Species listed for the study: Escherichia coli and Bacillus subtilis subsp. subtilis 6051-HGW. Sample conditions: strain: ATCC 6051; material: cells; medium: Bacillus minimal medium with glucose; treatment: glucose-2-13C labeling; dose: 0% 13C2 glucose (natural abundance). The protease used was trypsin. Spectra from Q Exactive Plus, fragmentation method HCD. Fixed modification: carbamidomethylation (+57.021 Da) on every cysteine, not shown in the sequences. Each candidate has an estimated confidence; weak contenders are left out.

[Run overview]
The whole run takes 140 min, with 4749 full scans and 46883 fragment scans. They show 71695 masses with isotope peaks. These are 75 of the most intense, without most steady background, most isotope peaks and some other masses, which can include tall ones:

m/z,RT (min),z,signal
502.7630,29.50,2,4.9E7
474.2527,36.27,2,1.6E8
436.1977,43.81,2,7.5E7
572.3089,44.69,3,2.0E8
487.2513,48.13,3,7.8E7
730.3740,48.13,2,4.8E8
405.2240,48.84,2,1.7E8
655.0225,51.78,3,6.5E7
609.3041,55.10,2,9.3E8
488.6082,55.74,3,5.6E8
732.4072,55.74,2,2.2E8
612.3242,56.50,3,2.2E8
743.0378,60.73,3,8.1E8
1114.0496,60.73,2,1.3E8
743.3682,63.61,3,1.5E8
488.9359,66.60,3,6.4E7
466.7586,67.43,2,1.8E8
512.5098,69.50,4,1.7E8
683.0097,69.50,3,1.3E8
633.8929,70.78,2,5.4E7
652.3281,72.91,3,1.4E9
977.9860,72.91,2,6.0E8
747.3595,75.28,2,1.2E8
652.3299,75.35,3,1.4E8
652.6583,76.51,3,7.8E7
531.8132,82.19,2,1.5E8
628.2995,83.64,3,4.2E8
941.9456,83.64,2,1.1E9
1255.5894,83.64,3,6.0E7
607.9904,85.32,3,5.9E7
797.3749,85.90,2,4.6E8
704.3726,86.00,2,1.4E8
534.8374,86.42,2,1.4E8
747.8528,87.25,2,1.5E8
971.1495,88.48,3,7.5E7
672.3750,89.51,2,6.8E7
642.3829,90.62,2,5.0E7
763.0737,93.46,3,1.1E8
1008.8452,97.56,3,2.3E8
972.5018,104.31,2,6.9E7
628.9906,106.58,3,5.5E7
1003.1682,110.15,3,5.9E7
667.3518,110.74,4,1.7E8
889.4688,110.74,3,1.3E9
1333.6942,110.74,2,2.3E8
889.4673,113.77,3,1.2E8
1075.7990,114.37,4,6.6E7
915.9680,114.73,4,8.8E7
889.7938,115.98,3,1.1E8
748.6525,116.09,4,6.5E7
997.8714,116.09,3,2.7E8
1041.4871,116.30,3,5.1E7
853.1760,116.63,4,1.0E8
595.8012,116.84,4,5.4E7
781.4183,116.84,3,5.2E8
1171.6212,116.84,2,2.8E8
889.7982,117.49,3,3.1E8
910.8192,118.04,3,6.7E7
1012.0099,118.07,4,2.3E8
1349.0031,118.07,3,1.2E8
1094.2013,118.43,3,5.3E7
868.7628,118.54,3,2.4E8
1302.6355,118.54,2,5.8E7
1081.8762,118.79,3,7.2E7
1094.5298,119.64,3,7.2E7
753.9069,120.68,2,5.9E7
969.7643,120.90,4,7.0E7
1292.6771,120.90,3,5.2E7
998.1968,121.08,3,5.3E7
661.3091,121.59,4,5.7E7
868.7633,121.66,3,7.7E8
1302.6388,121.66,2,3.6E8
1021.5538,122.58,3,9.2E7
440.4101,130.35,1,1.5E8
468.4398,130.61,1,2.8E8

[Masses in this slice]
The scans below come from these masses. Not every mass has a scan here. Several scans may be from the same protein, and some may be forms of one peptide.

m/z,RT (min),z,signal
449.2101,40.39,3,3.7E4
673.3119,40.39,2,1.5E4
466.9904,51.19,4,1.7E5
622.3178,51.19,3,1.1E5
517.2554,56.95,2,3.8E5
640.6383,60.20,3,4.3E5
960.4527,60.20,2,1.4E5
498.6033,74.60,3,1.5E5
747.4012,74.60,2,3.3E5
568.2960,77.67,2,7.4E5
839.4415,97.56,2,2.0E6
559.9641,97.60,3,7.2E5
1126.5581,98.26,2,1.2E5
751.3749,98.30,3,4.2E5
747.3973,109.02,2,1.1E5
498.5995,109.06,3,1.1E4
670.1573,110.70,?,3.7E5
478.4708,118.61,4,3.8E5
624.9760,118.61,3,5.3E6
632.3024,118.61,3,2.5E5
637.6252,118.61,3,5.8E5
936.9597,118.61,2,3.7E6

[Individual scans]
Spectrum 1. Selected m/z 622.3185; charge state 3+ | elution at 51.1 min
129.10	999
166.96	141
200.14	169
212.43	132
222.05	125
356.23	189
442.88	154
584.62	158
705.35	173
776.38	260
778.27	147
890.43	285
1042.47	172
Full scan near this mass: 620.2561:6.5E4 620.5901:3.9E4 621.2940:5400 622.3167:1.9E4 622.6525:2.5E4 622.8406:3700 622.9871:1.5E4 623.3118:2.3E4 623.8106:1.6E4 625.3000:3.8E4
Assigned peaks: b3 = 356.23, y15^3 = 584.62, y6 = 705.35, y7 = 776.38, y8 = 890.43
Ranking:
- LKNLYDEVNADESAKR [90%]

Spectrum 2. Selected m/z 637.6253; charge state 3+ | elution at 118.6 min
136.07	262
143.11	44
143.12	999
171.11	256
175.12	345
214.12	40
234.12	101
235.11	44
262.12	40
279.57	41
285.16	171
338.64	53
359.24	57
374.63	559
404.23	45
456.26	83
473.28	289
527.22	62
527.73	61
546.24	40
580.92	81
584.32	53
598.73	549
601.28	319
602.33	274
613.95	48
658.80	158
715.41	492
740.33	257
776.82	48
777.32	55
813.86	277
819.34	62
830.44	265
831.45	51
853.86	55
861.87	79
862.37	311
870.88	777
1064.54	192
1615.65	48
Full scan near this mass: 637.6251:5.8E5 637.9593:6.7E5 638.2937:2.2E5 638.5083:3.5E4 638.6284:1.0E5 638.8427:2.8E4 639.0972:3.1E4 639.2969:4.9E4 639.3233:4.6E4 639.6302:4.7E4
Assigned peaks: Y immonium = 136.07, a2 = 143.12, b2 = 171.11, y1 = 175.12, internal VN = 214.12, internal NF-CO = 234.12, internal AY = 235.11, internal NF = 262.12, b3 = 285.16, y3 = 359.24, y4-NH3 = 456.26, y4 = 473.28, y14^3 = 580.92, y5-H2O = 584.32, y5 = 602.33, y15^3 = 613.95, y11^2 = 658.80, y6 = 715.41, y12^2 = 740.33, y13^2 = 813.86, y7 = 830.44, y14-H2O^2 = 861.87, y14-NH3^2 = 862.37, y14^2 = 870.88, y9 = 1064.54
Ranking:
- AVNFYDVAYDLENALR, carrying a calcium ion in place of two protons (+37.947 Da) at an undetermined site [90%]

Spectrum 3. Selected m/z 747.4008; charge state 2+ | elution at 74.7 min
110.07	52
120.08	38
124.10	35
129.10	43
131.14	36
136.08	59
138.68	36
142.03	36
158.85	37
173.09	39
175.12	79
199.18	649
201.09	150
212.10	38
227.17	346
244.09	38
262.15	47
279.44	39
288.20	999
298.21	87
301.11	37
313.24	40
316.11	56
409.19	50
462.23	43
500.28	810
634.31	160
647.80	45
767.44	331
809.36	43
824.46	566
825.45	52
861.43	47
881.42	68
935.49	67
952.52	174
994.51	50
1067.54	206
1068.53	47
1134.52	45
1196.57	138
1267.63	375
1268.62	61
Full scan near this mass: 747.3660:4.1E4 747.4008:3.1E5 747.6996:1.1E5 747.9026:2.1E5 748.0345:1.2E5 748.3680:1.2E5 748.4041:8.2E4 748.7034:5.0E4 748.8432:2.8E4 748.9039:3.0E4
Assigned peaks: internal AE-CO = 173.09, y1 = 175.12, a2 = 199.18, internal AE = 201.09, internal GPG = 212.10, b2 = 227.17, internal DQ = 244.09, y2 = 288.20, b3 = 298.21, internal DQG = 301.11, internal AED = 316.11, y4 = 500.28, y12^2 = 634.31, y7 = 767.44, y8 = 824.46, y9-NH3 = 935.49, y9 = 952.52, b10 = 994.51, y10 = 1067.54, y11 = 1196.57, y12 = 1267.63
Ranking:
- IIAEDQGPGIPDIR [99%]

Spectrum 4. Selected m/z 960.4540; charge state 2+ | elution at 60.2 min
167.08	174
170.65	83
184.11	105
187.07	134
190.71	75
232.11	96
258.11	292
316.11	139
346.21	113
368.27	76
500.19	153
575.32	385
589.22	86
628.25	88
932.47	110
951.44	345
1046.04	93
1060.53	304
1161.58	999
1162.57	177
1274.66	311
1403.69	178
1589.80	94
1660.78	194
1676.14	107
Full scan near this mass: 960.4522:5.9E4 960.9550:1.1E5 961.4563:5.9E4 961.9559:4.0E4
Assigned peaks: internal GE = 187.07, a2 = 232.11, internal QE = 258.11, y3 = 346.21, b5-NH3 = 500.19, y5 = 575.32, y8 = 932.47, prec-H2O^2 = 951.44, y9 = 1060.53, y10 = 1161.58, y11 = 1274.66
Ranking:
- QMAGEEITQEEVTQAQK [99%]

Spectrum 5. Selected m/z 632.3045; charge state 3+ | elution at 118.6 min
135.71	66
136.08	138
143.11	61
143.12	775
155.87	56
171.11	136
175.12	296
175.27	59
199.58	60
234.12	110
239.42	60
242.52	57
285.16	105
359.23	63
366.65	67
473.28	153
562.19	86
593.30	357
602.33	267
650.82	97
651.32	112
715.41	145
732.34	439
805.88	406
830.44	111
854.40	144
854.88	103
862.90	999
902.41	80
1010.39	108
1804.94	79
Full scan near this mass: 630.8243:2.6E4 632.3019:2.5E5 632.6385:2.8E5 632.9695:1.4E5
Relative to scan 2, the neutral mass is about 15.96 Da lighter. The peaks in common include scan 2's b2, b3, y1, y3, y4, y5, y6 and y7. Shifted by that mass, divided by the ion's charge: that scan's y11^2 to 650.82, y12^2 to 732.34, y13^2 to 805.88, y14^2 to 862.90.
Assigned peaks: Y immonium = 136.08, a2 = 143.12, b2 = 171.11, y1 = 175.12, b3 = 285.16, y3 = 359.23, y4 = 473.28, internal NFYD[+21.9819] = 562.19, y5 = 602.33, y11^2 = 650.82, y11^2+i = 651.32, y6 = 715.41, y12^2 = 732.34, y13^2 = 805.88, y7 = 830.44, y14-NH3^2 = 854.40, y14^2 = 862.90, b8 = 902.41
Ranking:
- AVNFYDVAYDLENALR with a sodium ion in place of a proton (+21.982 Da); the site is not settled [90%]

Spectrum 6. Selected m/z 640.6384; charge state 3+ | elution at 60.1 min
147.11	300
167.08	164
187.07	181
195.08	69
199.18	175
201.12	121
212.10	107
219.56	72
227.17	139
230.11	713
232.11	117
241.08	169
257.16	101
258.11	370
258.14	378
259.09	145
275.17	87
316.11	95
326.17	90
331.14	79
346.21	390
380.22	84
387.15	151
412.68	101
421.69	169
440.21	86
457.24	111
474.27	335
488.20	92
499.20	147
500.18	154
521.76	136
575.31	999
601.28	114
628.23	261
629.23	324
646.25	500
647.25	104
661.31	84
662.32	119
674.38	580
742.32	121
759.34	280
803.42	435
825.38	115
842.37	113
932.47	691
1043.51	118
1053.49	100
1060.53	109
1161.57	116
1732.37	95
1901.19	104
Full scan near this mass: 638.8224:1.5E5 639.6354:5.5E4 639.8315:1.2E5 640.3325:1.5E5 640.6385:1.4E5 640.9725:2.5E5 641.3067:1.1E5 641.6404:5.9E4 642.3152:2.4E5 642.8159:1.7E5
Same neutral mass as scan 4, in a different charge state and at about the same time. Shared peaks include that scan's y3, y5, y8, y9 and y10.
Assigned peaks: y1 = 147.11, internal GE = 187.07, internal VT = 201.12, internal TQ-H2O = 212.10, internal TQ = 230.11, a2 = 232.11, internal EE-H2O = 241.08, y2-H2O = 257.16, internal QE = 258.11, y2-NH3 = 258.14, internal EE = 259.09, y2 = 275.17, internal GEE = 316.11, b3 = 331.14, y3 = 346.21, internal QEE = 387.15, y4-NH3 = 457.24, y4 = 474.27, internal TQEE = 488.20, b5-H2O = 499.20, b5-NH3 = 500.18, y9-H2O^2 = 521.76, y5 = 575.31, b6-H2O = 628.23, b6-NH3 = 629.23, b6 = 646.25, y6 = 674.38, b7 = 759.34, y7 = 803.42, b8-H2O = 842.37, y8 = 932.47, y9-NH3 = 1043.51, y9 = 1060.53, y10 = 1161.57
Ranking:
- QMAGEEITQEEVTQAQK [99%]

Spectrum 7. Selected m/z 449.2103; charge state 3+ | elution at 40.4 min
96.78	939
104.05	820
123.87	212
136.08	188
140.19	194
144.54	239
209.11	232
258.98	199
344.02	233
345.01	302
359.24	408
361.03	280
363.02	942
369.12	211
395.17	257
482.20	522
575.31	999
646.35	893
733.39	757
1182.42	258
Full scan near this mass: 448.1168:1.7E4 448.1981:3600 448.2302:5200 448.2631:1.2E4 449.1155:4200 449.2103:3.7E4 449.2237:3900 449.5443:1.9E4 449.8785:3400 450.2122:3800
Assigned peaks: M immonium = 104.05, b2 = 209.11, y3 = 359.24, b4 = 395.17, b5 = 482.20, y5 = 575.31, y6 = 646.35, y7 = 733.39
Ranking:
- HAGESMSASEIAR [99%]

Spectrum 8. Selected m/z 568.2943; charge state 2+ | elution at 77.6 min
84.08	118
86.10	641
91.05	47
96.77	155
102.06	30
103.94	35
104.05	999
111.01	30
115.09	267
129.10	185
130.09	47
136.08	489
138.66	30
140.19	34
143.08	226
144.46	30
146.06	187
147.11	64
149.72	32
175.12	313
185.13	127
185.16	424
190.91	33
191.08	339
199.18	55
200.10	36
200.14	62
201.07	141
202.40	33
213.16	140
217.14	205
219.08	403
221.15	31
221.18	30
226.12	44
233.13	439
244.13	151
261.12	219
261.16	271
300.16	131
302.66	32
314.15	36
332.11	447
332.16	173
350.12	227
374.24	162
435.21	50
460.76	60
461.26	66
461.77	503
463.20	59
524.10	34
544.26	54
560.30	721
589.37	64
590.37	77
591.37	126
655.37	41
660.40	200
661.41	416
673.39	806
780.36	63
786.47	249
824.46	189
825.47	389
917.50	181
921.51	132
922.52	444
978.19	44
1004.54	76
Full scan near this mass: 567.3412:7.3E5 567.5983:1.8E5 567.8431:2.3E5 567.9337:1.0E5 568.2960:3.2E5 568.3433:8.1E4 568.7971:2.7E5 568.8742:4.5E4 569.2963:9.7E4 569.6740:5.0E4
Assigned peaks: K-NH3 immonium = 84.08, L/I immonium = 86.10, E immonium = 102.06, M immonium = 104.05, y1-H2O = 129.10, y1-NH3 = 130.09, y1 = 147.11, a2 = 191.08, b2-H2O = 201.07, b2 = 219.08, y2-NH3 = 244.13, y2 = 261.16, internal IGE = 300.16, internal SML-H2O = 314.15, b3-H2O = 332.11, internal SML = 332.16, b3 = 350.12, y3 = 374.24, b4 = 463.20, y5 = 560.30, y6-H2O = 655.37, y6 = 673.39, y7 = 786.47, y8 = 917.50, y9 = 1004.54
Ranking:
- MSMLIGELNK [99%]

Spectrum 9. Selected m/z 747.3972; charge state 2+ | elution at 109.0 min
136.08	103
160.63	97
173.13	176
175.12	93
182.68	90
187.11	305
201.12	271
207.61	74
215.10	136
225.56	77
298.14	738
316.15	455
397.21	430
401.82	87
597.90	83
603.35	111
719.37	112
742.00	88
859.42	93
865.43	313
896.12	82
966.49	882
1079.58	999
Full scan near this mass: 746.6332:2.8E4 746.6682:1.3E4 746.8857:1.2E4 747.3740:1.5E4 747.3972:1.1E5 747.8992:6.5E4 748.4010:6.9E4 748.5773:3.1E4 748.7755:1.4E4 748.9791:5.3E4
Assigned peaks: internal VT-CO = 173.13, y1 = 175.12, a2 = 187.11, internal VT = 201.12, b2 = 215.10, b3-H2O = 298.14, b3 = 316.15, b4-H2O = 397.21, y5 = 603.35, y7 = 865.43, y8 = 966.49, y9 = 1079.58
Ranking:
- DVTVLTFDELVSR [99%]

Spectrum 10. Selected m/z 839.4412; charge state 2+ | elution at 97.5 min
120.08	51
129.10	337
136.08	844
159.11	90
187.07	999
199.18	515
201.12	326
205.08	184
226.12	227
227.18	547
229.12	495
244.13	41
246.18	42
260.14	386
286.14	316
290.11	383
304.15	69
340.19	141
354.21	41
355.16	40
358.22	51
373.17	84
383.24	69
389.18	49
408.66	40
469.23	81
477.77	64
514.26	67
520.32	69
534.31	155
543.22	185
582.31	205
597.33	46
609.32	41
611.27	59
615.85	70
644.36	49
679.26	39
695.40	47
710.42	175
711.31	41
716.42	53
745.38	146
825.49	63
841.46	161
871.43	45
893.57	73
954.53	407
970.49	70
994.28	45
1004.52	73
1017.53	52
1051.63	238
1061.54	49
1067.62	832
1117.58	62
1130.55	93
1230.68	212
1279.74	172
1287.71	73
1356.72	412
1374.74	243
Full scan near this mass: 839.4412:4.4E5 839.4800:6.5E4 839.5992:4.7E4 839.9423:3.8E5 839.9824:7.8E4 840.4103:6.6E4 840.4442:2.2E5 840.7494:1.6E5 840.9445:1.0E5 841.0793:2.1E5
Assigned peaks: Y immonium = 136.08, y2-H2O = 187.07, a2 = 199.18, internal VE-CO = 201.12, y2 = 205.08, internal GSV-H2O = 226.12, b2 = 227.18, internal VE = 229.12, internal GSV = 244.13, internal MK = 260.14, y3-H2O = 286.14, y3 = 304.15, internal PLE = 340.19, b3 = 358.22, y4-H2O = 373.17, internal PLEE = 469.23, b8^2 = 477.77, b9^2 = 534.31, internal PLEEL = 582.31, y6 = 611.27, b10^2 = 615.85, b11^2 = 644.36, internal PLEELY = 745.38, b7 = 825.49, b8 = 954.53, b9 = 1067.62, b10 = 1230.68, b11 = 1287.71, b12-H2O = 1356.72, b12 = 1374.74
Ranking:
- IIMKPLEELYGSVEG [99%]

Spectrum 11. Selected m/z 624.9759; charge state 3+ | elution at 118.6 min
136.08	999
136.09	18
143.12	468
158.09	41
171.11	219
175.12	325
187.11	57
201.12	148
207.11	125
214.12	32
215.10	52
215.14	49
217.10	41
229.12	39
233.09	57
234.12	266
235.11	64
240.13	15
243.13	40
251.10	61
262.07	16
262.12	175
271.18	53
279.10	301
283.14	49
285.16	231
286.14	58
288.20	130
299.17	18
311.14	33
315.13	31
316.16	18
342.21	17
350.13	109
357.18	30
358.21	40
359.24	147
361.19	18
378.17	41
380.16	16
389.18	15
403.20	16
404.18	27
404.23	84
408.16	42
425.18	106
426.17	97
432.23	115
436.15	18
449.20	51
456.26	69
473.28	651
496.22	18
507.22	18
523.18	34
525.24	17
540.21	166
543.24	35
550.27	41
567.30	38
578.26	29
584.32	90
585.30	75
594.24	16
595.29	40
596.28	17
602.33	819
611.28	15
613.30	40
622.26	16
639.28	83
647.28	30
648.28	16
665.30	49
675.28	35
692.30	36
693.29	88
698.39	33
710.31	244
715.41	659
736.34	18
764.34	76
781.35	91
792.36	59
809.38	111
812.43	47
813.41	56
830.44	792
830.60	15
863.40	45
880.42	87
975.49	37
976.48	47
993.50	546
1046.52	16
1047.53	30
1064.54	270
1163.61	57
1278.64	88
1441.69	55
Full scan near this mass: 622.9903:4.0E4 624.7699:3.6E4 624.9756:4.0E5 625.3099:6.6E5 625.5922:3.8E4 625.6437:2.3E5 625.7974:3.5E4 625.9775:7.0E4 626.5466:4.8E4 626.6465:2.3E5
Against scan 5, the neutral mass is about 21.99 Da lighter. The peaks in common include that scan's b2, b3, y1, y3, y4, y5, y6 and y7. Moved by the same mass: scan 5's b8 to 880.42.
Assigned peaks: Y immonium = 136.08, a2 = 143.12, y1-NH3 = 158.09, b2 = 171.11, y1 = 175.12, internal DV-CO = 187.11, internal DL-CO = 201.12, internal AY-CO = 207.11, internal VN = 214.12, internal DV = 215.10, internal LE-CO = 215.14, internal DL = 229.12, internal NF-CO = 234.12, internal AY = 235.11, internal LE = 243.13, internal YD-CO = 251.10, internal NF = 262.12, y2-NH3 = 271.18, internal YD = 279.10, internal FY-CO = 283.14, b3 = 285.16, y2 = 288.20, internal NAL = 299.17, internal FY = 311.14, internal ENA = 315.13, y3-NH3 = 342.21, internal AYD = 350.13, internal LEN = 357.18, y6^2 = 358.21, y3 = 359.24, internal VNF = 361.19, internal YDV = 378.17, a4 = 404.23, internal NFY = 425.18, internal FYD = 426.17, b4 = 432.23, internal YDVA = 449.20, y4-NH3 = 456.26, y4 = 473.28, internal FYDV = 525.24, internal NFYD = 540.21, a5 = 567.30, b5-NH3 = 578.26, y5-H2O = 584.32, y5-NH3 = 585.30, b5 = 595.29, y5 = 602.33, b6-H2O = 692.30, b6-NH3 = 693.29, y6-NH3 = 698.39, b6 = 710.31, y6 = 715.41, b7-NH3 = 792.36, b7 = 809.38, y7-H2O = 812.43, y7-NH3 = 813.41, y7 = 830.44, b8-NH3 = 863.40, b8 = 880.42, y8-H2O = 975.49, y8-NH3 = 976.48, y8 = 993.50, y9-H2O = 1046.52, y9 = 1064.54, y10 = 1163.61, y11 = 1278.64, y12 = 1441.69
Ranking:
- AVNFYDVAYDLENALR [99%]

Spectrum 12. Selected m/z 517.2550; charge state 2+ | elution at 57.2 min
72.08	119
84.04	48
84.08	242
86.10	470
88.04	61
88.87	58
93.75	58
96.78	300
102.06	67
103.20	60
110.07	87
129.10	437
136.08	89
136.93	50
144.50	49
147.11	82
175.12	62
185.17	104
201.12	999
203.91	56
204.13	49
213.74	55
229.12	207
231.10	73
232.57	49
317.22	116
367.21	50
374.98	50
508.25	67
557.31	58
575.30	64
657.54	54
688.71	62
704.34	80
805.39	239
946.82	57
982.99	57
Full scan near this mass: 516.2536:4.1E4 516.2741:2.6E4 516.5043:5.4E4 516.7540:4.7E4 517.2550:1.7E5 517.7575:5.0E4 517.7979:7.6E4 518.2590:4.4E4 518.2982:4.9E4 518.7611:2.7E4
Assigned peaks: E-H2O immonium = 84.04, K-NH3 immonium = 84.08, L/I immonium = 86.10, a1 = 88.04, E immonium = 102.06, y1-H2O = 129.10, y1 = 147.11, a2 = 201.12, y2 = 204.13, b2 = 229.12, internal TE = 231.10, y3 = 317.22, prec-H2O^2 = 508.25, y5 = 575.30, y6 = 704.34, y7 = 805.39
Ranking:
- DLTEEELGK [99%]

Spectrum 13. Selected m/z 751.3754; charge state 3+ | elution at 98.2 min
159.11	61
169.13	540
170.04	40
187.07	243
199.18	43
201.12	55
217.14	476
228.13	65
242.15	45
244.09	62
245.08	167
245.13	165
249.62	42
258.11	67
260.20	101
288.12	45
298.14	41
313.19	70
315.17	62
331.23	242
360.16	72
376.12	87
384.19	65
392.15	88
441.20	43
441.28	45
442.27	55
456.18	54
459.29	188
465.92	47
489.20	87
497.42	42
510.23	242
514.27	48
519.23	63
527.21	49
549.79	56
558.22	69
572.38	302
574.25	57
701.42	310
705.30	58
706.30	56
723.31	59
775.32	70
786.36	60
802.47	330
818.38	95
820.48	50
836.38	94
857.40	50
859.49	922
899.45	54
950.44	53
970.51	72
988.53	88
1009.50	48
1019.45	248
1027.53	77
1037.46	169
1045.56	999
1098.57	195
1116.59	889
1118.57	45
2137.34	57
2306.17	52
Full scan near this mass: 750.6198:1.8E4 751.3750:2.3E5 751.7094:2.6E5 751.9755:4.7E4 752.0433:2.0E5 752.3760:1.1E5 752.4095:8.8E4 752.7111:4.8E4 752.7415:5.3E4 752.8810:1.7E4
Assigned peaks: internal GE = 187.07, internal SL = 201.12, a2 = 217.14, internal LN = 228.13, internal IQ = 242.15, internal GEG = 244.09, internal DE = 245.08, b2 = 245.13, internal AGE = 258.11, y2 = 260.20, internal EGT = 288.12, internal IQA = 313.19, internal SLN = 315.17, y3 = 331.23, b3 = 360.16, internal MDE = 376.12, internal DEF = 392.15, y4-H2O = 441.28, y4-NH3 = 442.27, y4 = 459.29, b4 = 489.20, y10-H2O^2 = 514.27, y11-H2O^2 = 549.79, y5 = 572.38, y6 = 701.42, y7 = 802.47, b7-H2O = 818.38, b7 = 836.38, y8 = 859.49, b8 = 950.44, y9-H2O = 970.51, y9 = 988.53, b9-H2O = 1019.45, y10-H2O = 1027.53, b9 = 1037.46, y10 = 1045.56, y11-H2O = 1098.57, y11 = 1116.59
Ranking:
- LMDEFSLNSVAGEGTEIQAIK [99%]

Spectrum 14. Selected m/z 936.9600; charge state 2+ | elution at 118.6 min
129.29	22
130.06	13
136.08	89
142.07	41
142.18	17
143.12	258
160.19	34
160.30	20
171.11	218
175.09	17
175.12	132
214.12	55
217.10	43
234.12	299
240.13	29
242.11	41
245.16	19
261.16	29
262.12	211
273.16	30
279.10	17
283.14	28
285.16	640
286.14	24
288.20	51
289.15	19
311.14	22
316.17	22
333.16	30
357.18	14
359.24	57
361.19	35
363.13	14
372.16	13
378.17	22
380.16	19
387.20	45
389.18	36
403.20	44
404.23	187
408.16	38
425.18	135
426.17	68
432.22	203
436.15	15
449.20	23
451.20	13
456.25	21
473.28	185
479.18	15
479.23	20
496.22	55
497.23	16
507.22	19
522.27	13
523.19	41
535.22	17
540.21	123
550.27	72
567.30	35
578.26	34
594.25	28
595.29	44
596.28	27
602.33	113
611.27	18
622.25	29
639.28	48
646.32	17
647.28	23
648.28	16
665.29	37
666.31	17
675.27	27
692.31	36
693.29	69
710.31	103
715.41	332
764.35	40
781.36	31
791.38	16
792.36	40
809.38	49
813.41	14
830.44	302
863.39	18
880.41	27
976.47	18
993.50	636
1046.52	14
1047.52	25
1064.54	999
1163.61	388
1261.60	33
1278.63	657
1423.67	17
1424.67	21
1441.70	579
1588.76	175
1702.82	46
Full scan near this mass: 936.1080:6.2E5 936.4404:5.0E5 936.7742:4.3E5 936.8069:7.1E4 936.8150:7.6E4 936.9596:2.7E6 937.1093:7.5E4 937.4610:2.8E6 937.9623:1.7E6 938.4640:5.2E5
The same neutral mass as scan 11, in a different charge state and at about the same time. The peaks in common include that scan's y5, y6, y7, y8, y9, y10, y11 and y12.
Assigned peaks: Y immonium = 136.08, a2 = 143.12, b2 = 171.11, y1 = 175.12, internal VN = 214.12, internal NF-CO = 234.12, internal NF = 262.12, internal YD = 279.10, internal FY-CO = 283.14, b3 = 285.16, internal DVA = 286.14, y2 = 288.20, internal FY = 311.14, internal LEN = 357.18, y3 = 359.24, internal VNF = 361.19, internal YDV = 378.17, a4 = 404.23, internal NFY = 425.18, internal FYD = 426.17, b4 = 432.22, internal YDVA = 449.20, y4-NH3 = 456.25, y4 = 473.28, internal NFYD = 540.21, b5-NH3 = 578.26, b5 = 595.29, y5 = 602.33, b6-H2O = 692.31, b6-NH3 = 693.29, b6 = 710.31, y6 = 715.41, b7-H2O = 791.38, b7-NH3 = 792.36, b7 = 809.38, y7-NH3 = 813.41, y7 = 830.44, b8-NH3 = 863.39, b8 = 880.41, y8-NH3 = 976.47, y8 = 993.50, y9-H2O = 1046.52, y9 = 1064.54, y10 = 1163.61, y11-NH3 = 1261.60, y11 = 1278.63, y12-NH3 = 1424.67, y12 = 1441.70, y13 = 1588.76, y14 = 1702.82
Ranking:
- AVNFYDVAYDLENALR [99%]

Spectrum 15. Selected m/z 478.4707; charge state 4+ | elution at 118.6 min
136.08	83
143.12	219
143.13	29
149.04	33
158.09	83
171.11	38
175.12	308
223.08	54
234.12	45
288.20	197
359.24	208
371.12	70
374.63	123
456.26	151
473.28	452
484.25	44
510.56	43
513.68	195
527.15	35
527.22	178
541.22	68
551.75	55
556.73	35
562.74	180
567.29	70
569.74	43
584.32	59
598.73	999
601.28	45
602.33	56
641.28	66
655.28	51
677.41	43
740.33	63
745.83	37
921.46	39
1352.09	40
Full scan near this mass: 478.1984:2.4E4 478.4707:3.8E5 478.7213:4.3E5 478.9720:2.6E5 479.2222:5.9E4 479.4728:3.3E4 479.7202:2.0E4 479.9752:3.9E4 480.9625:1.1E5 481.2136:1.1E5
The same neutral mass as scan 2, at another charge and at about the same time. A modification may sit on another residue here, which would move the fragments between the two sites. The peaks in common include that scan's b2, y1, y3, y4, y5 and y12^2.
Assigned peaks: Y immonium = 136.08, a2 = 143.12, y1-NH3 = 158.09, b2 = 171.11, y1 = 175.12, y2 = 288.20, y3 = 359.24, y4-NH3 = 456.26, y4 = 473.28, y9^2 = 551.75, y5-H2O = 584.32, y10^2 = 601.28, y5 = 602.33, y12^2 = 740.33
Ranking:
- AVNFYDVAYDLENALR with a calcium ion in place of two protons (+37.947 Da); the site is not settled [90%]

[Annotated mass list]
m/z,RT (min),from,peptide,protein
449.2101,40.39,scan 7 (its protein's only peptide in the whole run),HAGESMSASEIAR,clpQ (rests on one peptide)
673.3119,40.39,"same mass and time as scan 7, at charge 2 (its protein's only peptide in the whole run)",HAGESMSASEIAR,clpQ (rests on one peptide)
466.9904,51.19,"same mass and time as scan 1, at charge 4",LKNLYDEVNADESAKR,yheA
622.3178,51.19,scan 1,LKNLYDEVNADESAKR,yheA
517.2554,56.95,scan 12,DLTEEELGK,rpsM
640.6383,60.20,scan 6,QMAGEEITQEEVTQAQK,yheA
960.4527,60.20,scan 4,QMAGEEITQEEVTQAQK,yheA
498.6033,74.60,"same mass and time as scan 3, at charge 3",IIAEDQGPGIPDIR,rsbT
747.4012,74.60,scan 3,IIAEDQGPGIPDIR,rsbT
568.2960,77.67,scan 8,MSMLIGELNK,yheA
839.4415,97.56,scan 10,IIMKPLEELYGSVEG,yheA
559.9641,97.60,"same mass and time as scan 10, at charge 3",IIMKPLEELYGSVEG,yheA
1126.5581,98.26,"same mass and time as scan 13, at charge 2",LMDEFSLNSVAGEGTEIQAIK,rsbT
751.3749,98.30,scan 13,LMDEFSLNSVAGEGTEIQAIK,rsbT
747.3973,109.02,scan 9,DVTVLTFDELVSR,yqjN
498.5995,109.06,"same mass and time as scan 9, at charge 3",DVTVLTFDELVSR,yqjN
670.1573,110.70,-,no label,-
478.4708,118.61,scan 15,AVNFYDVAYDLENALR with a calcium ion in place of two protons (+37.947 Da); the site is not settled,yheA
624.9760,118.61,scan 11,AVNFYDVAYDLENALR,yheA
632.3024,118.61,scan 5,AVNFYDVAYDLENALR + a sodium ion in place of a proton (+21.982 Da) (site open),yheA
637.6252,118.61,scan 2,AVNFYDVAYDLENALR + a calcium ion in place of two protons (+37.947 Da) (site open),yheA
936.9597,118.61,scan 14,AVNFYDVAYDLENALR,yheA

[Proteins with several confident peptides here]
- Scans 1, 2, 4, 5, 6, 8, 10, 11, 14 and 15: 5 peptides of UPF0342 protein YheA (yheA, O07542). These scans cover residues 2-17, 25-40, 56-72 and 93-117 of its 117 residues.
- Scans 3 and 13: 2 peptides of Serine/threonine-protein kinase RsbT (rsbT, P42411). These scans cover residues 74-87 and 110-130 of its 133 residues.